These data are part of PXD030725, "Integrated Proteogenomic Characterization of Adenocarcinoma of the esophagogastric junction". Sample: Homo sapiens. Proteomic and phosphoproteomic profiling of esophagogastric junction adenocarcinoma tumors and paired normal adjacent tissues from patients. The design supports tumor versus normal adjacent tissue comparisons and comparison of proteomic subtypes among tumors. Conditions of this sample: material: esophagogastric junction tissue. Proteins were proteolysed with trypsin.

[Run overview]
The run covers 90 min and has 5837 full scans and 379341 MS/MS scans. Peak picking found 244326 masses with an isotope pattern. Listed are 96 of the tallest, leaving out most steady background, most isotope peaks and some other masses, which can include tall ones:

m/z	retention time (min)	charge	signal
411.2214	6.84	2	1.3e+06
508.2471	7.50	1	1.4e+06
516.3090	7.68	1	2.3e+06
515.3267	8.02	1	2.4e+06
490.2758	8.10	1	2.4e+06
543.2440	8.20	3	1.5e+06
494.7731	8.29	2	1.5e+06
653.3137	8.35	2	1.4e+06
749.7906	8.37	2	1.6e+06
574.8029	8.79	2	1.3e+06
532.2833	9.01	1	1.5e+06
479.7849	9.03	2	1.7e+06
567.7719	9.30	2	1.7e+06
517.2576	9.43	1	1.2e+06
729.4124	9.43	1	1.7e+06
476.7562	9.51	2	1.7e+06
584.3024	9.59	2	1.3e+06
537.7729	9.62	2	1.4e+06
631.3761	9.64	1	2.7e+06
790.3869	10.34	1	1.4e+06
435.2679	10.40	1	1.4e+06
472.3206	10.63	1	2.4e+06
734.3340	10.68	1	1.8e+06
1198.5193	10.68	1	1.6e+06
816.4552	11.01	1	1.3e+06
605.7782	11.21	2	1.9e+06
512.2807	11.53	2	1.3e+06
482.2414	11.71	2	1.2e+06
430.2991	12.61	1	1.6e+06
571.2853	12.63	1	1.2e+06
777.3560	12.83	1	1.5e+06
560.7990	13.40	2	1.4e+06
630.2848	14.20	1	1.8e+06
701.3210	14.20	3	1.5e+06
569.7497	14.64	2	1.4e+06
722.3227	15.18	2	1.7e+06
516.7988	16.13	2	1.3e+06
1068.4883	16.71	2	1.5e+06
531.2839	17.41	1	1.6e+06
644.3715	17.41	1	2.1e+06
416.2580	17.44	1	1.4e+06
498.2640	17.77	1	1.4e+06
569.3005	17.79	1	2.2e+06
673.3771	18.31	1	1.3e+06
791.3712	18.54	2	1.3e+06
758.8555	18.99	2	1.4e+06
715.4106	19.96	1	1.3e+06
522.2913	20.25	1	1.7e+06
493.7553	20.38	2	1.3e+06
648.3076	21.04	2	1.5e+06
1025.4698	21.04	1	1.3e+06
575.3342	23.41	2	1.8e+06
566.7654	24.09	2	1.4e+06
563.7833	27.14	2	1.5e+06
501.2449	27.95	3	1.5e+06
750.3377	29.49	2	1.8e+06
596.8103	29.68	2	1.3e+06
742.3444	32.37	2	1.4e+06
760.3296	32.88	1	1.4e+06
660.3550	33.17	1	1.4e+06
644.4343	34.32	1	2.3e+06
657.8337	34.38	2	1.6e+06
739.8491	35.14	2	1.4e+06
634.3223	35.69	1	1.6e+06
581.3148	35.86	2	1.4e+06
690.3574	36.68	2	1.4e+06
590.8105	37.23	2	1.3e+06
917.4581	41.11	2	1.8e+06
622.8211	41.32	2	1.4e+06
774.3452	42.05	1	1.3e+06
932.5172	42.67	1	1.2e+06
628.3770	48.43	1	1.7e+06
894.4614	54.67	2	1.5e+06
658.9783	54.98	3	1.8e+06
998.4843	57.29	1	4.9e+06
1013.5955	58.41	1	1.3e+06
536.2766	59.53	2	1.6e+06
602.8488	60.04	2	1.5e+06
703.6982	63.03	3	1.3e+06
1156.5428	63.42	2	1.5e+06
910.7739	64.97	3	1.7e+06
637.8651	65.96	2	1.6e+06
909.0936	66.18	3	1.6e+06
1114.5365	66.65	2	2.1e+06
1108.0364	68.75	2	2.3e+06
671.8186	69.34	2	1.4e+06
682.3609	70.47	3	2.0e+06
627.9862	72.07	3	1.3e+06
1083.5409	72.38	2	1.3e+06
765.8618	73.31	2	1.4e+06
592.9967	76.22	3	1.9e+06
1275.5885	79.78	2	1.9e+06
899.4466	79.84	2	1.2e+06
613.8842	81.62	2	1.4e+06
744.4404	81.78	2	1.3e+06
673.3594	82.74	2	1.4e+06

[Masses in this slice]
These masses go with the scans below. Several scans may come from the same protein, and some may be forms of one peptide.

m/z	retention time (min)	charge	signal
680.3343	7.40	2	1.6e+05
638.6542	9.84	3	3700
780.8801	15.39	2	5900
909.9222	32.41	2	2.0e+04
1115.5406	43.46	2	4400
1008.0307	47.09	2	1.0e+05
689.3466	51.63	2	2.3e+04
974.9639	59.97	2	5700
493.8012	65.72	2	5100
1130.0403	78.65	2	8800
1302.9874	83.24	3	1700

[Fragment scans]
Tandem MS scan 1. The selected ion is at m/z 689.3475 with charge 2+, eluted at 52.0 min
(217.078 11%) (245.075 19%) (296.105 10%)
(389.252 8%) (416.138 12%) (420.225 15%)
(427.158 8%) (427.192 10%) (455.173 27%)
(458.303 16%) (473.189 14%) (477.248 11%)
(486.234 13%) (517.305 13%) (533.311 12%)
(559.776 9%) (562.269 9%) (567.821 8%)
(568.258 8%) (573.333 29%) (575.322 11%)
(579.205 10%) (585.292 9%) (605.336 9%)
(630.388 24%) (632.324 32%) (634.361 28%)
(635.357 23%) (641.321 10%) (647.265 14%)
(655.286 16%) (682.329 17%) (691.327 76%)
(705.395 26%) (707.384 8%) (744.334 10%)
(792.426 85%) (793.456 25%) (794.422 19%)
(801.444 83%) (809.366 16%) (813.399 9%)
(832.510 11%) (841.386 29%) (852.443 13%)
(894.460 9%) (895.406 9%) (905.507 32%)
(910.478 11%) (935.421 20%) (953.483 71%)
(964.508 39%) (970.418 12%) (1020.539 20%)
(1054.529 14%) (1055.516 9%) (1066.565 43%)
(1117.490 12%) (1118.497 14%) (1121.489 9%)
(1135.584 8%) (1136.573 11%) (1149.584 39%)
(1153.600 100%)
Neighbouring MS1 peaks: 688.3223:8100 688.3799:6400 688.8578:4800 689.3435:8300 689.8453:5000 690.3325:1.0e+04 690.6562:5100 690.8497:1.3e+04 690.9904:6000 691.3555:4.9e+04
What each peak is:
m/z 420.225: y3 +LC[Carbamidomethyl]K
m/z 533.311: y4 +L
m/z 634.361: y5 +T
m/z 705.395: y6 +A
m/z 792.426: y7 +S
m/z 905.507: y8 +L
m/z 1020.539: y9 +D
m/z 1149.584: y10 +E
m/z 473.189: b4
m/z 744.334: b7 +LSA
m/z 455.173: b4-18
m/z 568.258: b5-18
m/z 655.286: b6-18
Likeliest peptide: EVEDLSATLLC[Carbamidomethyl]K
Match probability: 99%
Source protein: Myomegalin (PDE4DIP, Q5VU43)
Probable co-eluting peptide: DEGNYLDDALVR (2+), giving b2 245.075, b4 416.138, y5 573.333, b5 579.205, y7 801.444, y8 964.508

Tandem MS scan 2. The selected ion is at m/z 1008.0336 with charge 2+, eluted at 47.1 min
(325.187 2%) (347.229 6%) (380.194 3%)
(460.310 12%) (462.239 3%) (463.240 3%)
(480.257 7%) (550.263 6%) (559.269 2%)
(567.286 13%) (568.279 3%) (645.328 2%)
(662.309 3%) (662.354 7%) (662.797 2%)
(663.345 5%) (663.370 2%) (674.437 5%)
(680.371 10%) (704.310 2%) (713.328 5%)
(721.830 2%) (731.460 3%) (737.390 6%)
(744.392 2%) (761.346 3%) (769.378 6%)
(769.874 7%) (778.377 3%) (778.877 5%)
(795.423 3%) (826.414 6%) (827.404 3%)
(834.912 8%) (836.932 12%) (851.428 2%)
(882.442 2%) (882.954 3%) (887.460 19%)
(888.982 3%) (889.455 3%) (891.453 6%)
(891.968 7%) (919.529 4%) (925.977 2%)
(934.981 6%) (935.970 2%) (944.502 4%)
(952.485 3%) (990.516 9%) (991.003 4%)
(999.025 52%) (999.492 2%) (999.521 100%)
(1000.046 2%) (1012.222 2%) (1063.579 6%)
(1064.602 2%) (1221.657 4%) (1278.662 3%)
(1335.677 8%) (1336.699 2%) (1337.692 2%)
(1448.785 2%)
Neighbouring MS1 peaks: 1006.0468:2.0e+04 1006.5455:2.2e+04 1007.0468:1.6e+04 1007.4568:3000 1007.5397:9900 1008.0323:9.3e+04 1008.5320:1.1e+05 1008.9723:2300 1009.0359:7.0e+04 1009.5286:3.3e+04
What each peak is:
m/z 347.229: y3 +SLK
m/z 737.390: y6 +ENF
m/z 1448.785: y12
m/z 567.286: b5
m/z 680.371: b6 +L
m/z 934.981: b16(2+)
m/z 891.968: y15-18(2+)
m/z 550.263: b5-17
m/z 662.354: b6-18
m/z 663.345: b6-17
m/z 826.414: b14-17(2+)
m/z 925.977: b16-18(2+)
m/z 999.025: parent-18(2+)
m/z 999.521: parent-17(2+)
Likeliest peptide: TLSQHLNDLKKENFSLK
Match probability: 90%
Source protein: Myomegalin (PDE4DIP, Q5VU43)

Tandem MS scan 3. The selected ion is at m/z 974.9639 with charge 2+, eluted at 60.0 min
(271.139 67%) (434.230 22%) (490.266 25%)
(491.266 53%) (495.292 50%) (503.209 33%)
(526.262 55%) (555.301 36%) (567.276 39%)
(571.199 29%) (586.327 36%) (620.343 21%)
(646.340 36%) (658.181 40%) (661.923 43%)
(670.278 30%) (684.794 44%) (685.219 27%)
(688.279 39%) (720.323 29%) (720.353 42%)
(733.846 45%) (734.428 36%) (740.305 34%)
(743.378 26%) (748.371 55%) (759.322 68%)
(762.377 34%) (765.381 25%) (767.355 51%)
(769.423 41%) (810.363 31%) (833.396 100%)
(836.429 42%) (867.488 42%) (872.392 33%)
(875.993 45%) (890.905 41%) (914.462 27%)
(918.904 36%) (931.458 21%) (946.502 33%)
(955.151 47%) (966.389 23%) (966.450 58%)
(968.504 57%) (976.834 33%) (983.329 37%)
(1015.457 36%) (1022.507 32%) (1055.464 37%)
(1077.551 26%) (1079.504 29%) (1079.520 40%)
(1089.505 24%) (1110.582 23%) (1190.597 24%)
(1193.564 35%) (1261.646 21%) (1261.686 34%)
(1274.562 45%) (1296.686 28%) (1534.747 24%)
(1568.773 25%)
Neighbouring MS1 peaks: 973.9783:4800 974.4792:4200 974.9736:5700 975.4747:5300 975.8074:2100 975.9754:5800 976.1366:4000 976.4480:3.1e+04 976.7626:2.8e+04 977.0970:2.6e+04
What each peak is:
m/z 490.266: y4
m/z 720.323: y6 +DD
m/z 833.396: y7 +L
m/z 946.502: y8 +I
m/z 1190.597: y10 +LM
m/z 1261.646: y11 +A
m/z 1534.747: y14 +GSE
m/z 688.279: b7
m/z 759.322: b8 +A
m/z 872.392: b9 +L
m/z 670.278: b7-18
m/z 966.450: parent-17(2+)
Likeliest peptide: AVEN[Deamidated]GSEALMILDDQTNK
Match probability: 85%
Other possibilities: other (prob. 15%)
Source protein: Disabled homolog 2 (DAB2, P98082)

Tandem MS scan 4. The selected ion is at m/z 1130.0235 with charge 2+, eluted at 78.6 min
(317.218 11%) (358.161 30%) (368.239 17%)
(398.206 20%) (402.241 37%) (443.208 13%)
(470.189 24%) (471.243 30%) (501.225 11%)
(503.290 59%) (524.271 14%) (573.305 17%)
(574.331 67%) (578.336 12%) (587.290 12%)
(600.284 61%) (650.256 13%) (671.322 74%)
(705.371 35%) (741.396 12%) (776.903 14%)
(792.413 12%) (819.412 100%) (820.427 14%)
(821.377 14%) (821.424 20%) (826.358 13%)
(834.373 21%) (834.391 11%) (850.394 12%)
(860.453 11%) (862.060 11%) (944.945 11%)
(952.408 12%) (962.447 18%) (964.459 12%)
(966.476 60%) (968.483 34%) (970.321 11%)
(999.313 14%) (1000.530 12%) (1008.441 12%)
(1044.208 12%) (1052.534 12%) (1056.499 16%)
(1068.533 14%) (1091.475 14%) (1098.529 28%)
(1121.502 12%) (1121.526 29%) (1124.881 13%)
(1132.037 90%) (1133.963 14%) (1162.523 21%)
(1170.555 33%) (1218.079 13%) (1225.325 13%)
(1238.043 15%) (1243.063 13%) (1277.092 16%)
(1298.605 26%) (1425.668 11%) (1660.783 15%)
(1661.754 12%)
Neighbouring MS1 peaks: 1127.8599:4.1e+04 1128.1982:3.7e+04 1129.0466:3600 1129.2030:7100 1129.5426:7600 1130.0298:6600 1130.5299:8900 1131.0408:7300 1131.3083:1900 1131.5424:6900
What each peak is:
m/z 402.241: y3 +LNR
m/z 503.290: y4 +T
m/z 574.331: y5 +A
m/z 705.371: y6 +M
m/z 819.412: y7 +N
m/z 966.476: y8 +F
m/z 1425.668: y12
m/z 358.161: b3 +EEV
m/z 600.284: b5 +EL
m/z 671.322: b6 +A
m/z 834.391: b7 +Y
m/z 962.447: b8 +Q
m/z 1091.475: b9 +E
m/z 1162.523: b10 +A
m/z 821.377: y14-18(2+)
m/z 1056.499: y18-18(2+)
m/z 1121.502: parent-17(2+)
m/z 471.243: internal-EVEL
Likeliest peptide: EEVELAYQEAMFNMATLNR
Match probability: 99%
Source protein: Selenide, water dikinase 2 (SEPHS2, Q99611)

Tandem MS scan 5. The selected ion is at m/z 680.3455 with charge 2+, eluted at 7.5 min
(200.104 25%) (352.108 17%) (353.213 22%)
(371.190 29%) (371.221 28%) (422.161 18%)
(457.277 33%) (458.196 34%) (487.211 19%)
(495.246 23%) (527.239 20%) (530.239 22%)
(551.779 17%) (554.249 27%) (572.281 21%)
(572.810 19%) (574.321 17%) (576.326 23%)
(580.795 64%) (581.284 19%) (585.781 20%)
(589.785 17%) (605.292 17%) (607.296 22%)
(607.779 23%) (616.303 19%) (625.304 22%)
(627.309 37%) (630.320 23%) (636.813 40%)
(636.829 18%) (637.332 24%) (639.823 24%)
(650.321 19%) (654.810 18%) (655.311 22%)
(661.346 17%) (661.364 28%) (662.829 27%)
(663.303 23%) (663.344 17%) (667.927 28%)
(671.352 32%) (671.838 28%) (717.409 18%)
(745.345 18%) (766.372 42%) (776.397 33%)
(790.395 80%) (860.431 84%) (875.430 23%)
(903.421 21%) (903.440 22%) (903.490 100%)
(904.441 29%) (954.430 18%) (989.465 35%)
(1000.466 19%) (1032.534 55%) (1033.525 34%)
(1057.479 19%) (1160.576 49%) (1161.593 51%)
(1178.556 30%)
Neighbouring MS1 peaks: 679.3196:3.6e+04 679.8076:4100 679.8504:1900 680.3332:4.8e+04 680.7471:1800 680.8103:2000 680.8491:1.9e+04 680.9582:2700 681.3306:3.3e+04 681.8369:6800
What each peak is:
m/z 457.277: y4
m/z 860.431: y7 +HEH
m/z 989.465: y8 +E
m/z 495.246: y8(2+)
m/z 551.779: y9(2+) +I
m/z 637.332: b6
m/z 766.372: b7 +E
m/z 903.440: b8 +H
m/z 1000.466: b9 +P
m/z 607.296: b11(2+) +VN
m/z 353.213: b4-18
m/z 875.430: a8
m/z 671.352: parent-18(2+)
m/z 671.838: parent-17(2+)
Likeliest peptide: TGVIEHEHPVNK
Match probability: 99%
Source protein: Disabled homolog 2 (DAB2, P98082)

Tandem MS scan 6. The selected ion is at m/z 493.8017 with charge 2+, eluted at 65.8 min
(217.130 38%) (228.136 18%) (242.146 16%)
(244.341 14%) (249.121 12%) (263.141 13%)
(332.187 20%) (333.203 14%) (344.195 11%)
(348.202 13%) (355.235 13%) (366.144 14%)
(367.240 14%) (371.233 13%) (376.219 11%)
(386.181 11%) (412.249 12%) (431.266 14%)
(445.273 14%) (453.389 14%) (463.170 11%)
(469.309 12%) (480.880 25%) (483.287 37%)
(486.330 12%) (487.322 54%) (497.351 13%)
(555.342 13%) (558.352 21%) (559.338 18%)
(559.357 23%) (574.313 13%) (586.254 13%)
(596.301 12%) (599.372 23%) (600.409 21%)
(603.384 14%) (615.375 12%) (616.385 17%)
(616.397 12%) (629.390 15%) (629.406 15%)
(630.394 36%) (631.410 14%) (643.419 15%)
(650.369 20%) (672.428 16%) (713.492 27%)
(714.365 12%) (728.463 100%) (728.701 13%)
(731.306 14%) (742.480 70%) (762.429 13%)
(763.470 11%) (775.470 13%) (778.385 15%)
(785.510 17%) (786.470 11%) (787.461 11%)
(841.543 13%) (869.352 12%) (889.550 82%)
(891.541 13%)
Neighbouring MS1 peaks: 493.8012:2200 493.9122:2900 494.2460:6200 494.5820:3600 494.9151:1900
What each peak is: nothing assigned
Likeliest peptide: no confident match

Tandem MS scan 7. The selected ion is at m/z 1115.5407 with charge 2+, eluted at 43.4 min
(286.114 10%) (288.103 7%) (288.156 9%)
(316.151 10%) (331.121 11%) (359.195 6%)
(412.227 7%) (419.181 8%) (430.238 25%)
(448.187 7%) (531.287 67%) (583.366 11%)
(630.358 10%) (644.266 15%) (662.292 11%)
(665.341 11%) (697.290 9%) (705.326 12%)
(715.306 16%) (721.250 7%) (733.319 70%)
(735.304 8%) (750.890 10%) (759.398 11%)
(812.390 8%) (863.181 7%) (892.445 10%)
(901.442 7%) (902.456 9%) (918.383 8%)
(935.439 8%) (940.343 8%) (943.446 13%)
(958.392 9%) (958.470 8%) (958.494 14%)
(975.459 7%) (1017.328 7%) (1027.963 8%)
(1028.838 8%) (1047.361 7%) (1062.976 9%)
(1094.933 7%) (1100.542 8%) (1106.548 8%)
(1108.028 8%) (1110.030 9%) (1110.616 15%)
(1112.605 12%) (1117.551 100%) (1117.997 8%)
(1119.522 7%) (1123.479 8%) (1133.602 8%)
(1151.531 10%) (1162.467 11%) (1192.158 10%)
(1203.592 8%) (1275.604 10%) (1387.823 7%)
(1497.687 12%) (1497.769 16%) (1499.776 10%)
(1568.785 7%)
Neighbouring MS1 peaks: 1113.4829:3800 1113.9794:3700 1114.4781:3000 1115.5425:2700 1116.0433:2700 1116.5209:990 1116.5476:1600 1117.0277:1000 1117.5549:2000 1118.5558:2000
What each peak is:
m/z 430.238: y4
m/z 531.287: y5 +T
m/z 630.358: y6 +V
m/z 759.398: y7 +E
m/z 958.494: y9 +QA
m/z 1497.769: y14
m/z 1568.785: y15 +A
m/z 892.445: y17(2+) +SQ
m/z 316.151: b3 +DSL
m/z 662.292: b6 +MSQ
m/z 733.319: b7 +A
m/z 943.446: b9 +PI
m/z 412.227: y4-18
m/z 644.266: b6-18
m/z 715.306: b7-18
m/z 288.156: a3
m/z 705.326: a7
m/z 1106.548: parent-18(2+)
Likeliest peptide: DSLMSQAPISNQQAEVTPTGR
Match probability: 99%
Source protein: Myomegalin (PDE4DIP, Q5VU43)

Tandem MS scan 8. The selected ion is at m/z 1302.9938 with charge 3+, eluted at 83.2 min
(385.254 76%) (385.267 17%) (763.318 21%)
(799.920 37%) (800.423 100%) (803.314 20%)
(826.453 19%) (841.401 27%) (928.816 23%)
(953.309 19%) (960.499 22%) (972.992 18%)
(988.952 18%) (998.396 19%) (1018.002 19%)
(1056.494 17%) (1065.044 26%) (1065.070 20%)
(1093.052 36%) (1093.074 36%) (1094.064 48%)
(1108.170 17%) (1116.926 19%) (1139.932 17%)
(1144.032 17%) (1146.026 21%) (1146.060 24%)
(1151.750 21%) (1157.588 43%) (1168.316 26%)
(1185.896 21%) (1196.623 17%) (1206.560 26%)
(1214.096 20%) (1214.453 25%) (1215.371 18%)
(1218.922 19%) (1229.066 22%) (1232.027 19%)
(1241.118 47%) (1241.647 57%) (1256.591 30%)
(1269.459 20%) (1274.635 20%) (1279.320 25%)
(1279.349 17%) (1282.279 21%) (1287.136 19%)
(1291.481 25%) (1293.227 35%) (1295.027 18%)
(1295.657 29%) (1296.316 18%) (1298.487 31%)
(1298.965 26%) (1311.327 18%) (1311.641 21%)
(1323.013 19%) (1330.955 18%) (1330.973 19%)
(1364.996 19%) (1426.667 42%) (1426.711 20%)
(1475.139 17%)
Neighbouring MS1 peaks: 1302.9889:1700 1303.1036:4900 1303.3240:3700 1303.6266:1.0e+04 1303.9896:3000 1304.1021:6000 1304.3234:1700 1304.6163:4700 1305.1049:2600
What each peak is:
m/z 385.254: y3 +PLR
m/z 799.920: y15(2+)
m/z 1093.052: y21(2+)
m/z 1241.118: y25(2+)
m/z 841.401: b9
m/z 1056.494: b11 +SQ
m/z 1256.591: b13 +EA
m/z 1426.667: b15 +GL
m/z 826.453: y7-18
Likeliest peptide: GLVGGQEEASQEAGLPAGAGPSPTFPALGIGMDSC[Carbamidomethyl]VIPLR
Match probability: 60%
Other possibilities: other (prob. 40%)
Source protein: Selenide, water dikinase 2 (SEPHS2, Q99611), if the peptide is right

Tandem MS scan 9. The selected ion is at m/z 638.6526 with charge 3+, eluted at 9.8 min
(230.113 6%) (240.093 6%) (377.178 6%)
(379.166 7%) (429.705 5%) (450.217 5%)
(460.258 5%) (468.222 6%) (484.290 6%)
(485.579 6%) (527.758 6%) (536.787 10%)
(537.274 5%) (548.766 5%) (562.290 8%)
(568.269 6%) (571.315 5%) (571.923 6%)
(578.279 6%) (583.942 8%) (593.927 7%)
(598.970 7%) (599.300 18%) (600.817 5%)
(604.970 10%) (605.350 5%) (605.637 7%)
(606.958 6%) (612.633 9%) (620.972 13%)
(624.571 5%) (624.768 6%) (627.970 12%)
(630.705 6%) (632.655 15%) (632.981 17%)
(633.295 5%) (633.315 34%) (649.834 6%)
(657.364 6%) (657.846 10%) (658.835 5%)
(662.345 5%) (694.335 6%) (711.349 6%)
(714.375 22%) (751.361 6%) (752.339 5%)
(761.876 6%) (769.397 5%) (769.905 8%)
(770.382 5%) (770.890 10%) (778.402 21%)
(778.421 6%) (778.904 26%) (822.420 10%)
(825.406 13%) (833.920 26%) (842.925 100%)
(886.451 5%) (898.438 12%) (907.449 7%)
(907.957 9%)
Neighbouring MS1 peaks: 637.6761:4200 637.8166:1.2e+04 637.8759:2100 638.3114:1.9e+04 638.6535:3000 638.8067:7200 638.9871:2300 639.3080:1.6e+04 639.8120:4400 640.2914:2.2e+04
What each peak is:
m/z 484.290: y4
m/z 571.315: y5 +S
m/z 822.420: y7 +NH
m/z 536.787: y9(2+) +HL
m/z 600.817: y10(2+) +Q
m/z 657.364: y11(2+) +I
m/z 714.375: y12(2+) +N
m/z 778.402: y13(2+) +Q
m/z 842.925: y14(2+) +E
m/z 562.290: y14(3+)
m/z 604.970: y15(3+) +Q
m/z 230.113: b2 +TQ
m/z 769.397: y13-18(2+)
m/z 769.905: y13-17(2+)
m/z 833.920: y14-18(2+)
m/z 898.438: y15-17(2+)
m/z 632.655: parent-18(3+)
m/z 632.981: parent-17(3+)
m/z 633.315: parent-17(3+) isotope
m/z 778.904: y13(2+) isotope
Likeliest peptide: TQEQNIQHLNHSLSHK
Match probability: 99%
Source protein: Myomegalin (PDE4DIP, Q5VU43)

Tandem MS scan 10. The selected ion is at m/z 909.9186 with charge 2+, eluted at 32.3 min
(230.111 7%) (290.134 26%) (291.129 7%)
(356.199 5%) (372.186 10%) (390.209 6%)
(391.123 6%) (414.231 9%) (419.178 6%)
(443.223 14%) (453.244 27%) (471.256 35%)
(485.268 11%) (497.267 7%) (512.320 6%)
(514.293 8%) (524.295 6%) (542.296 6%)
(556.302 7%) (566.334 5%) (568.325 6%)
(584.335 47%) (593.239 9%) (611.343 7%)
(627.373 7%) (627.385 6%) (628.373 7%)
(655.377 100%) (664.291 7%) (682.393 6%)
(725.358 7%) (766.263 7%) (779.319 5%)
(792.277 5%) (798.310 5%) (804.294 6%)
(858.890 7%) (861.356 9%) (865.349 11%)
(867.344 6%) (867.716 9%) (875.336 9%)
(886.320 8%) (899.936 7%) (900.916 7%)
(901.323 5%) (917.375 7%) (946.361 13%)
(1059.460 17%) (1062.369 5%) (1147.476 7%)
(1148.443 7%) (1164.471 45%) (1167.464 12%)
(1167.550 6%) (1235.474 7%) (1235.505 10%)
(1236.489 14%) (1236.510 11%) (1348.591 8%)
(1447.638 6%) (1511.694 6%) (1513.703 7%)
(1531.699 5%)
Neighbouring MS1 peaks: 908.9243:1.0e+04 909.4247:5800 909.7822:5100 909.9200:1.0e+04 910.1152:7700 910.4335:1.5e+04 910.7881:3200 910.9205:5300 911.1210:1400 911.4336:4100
What each peak is:
m/z 290.134: y3 +PSS
m/z 419.178: y4 +E
m/z 593.239: y6 +SS
m/z 664.291: y7 +A
m/z 865.349: y9 +SN
m/z 1164.471: y12 +PDS
m/z 1235.505: y13 +A
m/z 1348.591: y14 +L
m/z 1447.638: y15 +V
m/z 230.111: b3 +GAT
m/z 372.186: b5 +AA
m/z 471.256: b6 +V
m/z 584.335: b7 +L
m/z 655.377: b8 +A
m/z 453.244: b6-18
m/z 566.334: b7-18
m/z 1511.694: b17-18
m/z 627.385: a8
m/z 900.916: parent-18(2+)
m/z 1236.510: y13 isotope
Likeliest peptide: GATAAVLAPDSSNASSEPSS
Match probability: 99%
Source protein: Selenide, water dikinase 2 (SEPHS2, Q99611)

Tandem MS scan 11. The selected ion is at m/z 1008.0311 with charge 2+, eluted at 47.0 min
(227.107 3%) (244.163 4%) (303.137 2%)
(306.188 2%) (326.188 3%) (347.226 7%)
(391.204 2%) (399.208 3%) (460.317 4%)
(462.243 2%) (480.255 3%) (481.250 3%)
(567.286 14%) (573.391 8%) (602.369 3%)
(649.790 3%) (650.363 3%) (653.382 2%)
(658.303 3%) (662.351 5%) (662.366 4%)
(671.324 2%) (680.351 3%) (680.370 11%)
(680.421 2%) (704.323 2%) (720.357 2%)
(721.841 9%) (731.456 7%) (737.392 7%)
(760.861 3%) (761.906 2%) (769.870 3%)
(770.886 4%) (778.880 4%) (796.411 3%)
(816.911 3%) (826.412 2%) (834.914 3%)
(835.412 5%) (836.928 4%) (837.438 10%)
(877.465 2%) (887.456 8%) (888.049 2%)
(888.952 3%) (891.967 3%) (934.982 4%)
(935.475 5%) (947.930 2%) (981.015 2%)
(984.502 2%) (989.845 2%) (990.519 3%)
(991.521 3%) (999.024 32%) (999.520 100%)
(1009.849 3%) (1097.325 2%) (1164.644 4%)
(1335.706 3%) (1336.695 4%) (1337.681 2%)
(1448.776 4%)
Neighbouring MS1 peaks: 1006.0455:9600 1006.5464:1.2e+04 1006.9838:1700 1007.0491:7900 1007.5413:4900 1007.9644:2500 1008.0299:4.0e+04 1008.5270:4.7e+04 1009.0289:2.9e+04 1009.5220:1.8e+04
The same precursor as scan 2 and at about the same time. Recurring here: scan 2's b5, b6, b16(2+), y3, y6 and y12.
What each peak is:
m/z 347.226: y3 +SLK
m/z 737.392: y6 +ENF
m/z 1335.706: y11
m/z 1448.776: y12 +L
m/z 567.286: b5
m/z 680.370: b6 +L
m/z 934.982: b16(2+)
m/z 720.357: y6-17
m/z 891.967: y15-18(2+)
m/z 662.366: b6-18
m/z 826.412: b14-17(2+)
m/z 999.024: parent-18(2+)
m/z 999.520: parent-17(2+)
m/z 935.475: b16(2+) isotope
Likeliest peptide: TLSQHLNDLKKENFSLK
Match probability: 80%
Other possibilities: other (prob. 20%)
Source protein: Myomegalin (PDE4DIP, Q5VU43), if the peptide is right

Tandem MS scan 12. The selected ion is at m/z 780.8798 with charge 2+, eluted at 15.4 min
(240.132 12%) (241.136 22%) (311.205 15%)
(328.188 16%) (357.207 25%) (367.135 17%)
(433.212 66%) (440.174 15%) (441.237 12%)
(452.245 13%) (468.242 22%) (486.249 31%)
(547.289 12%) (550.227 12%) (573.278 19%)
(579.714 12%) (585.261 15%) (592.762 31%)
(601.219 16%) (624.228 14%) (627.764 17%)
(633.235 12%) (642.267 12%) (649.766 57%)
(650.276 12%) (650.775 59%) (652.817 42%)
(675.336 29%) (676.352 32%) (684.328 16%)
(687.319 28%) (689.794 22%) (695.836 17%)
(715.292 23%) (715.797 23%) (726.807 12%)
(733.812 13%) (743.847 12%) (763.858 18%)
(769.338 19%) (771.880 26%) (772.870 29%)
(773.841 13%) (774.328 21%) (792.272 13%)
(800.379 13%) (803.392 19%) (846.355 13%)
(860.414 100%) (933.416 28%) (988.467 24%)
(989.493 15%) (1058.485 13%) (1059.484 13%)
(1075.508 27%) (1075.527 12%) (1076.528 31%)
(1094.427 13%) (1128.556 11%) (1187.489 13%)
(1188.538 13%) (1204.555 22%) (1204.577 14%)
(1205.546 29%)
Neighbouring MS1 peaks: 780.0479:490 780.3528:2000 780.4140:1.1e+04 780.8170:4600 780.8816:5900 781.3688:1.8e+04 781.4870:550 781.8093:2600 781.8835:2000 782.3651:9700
What each peak is:
m/z 433.212: y4
m/z 675.336: y6 +EI
m/z 803.392: y7 +Q
m/z 860.414: y8 +G
m/z 988.467: y9 +Q
m/z 1075.508: y10 +S
m/z 1204.555: y11 +E
m/z 695.836: y13(2+) +SV
m/z 357.207: b4
m/z 486.249: b5 +E
m/z 573.278: b6 +S
m/z 1128.556: b11
m/z 1058.485: y10-17
m/z 687.319: y13-17(2+)
m/z 240.132: b3-18
m/z 468.242: b5-18
m/z 684.328: b7-17
m/z 771.880: parent-18(2+)
m/z 1059.484: y10-17 isotope
Likeliest peptide: VASVESQGQEISGNR
Match probability: 99%
Source protein: Myomegalin (PDE4DIP, Q5VU43)

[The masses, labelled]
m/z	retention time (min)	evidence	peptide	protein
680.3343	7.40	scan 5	TGVIEHEHPVNK	DAB2
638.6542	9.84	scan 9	TQEQNIQHLNHSLSHK	PDE4DIP
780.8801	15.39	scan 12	VASVESQGQEISGNR	PDE4DIP
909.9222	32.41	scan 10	GATAAVLAPDSSNASSEPSS	SEPHS2
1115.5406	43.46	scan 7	DSLMSQAPISNQQAEVTPTGR	PDE4DIP
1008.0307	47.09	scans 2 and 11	TLSQHLNDLKKENFSLK	PDE4DIP
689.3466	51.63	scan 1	EVEDLSATLLC[Carbamidomethyl]K	PDE4DIP
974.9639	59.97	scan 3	AVEN[Deamidated]GSEALMILDDQTNK	DAB2
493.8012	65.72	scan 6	no label	-
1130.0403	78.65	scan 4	EEVELAYQEAMFNMATLNR	SEPHS2
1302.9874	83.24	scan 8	GLVGGQEEASQEAGLPAGAGPSPTFPALGIGMDSC[Carbamidomethyl]VIPLR (uncertain)	SEPHS2, if the peptide is right

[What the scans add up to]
- Scans 1, 2, 7, 9 and 12: 5 peptides of Myomegalin (PDE4DIP, Q5VU43). These scans cover residues 7-23, 431-446, 593-604, 688-708 and 841-855 of its 2346 residues. Scan 11 may belong here too.
- Scans 3 and 5: 2 peptides of Disabled homolog 2 (DAB2, P98082). These scans cover residues 109-120 and 188-205 of its 770 residues.
- Scans 4 and 10: 2 peptides of Selenide, water dikinase 2 (SEPHS2, Q99611). These scans cover residues 282-300 and 429-448 of its 448 residues. Scan 8 may belong here too.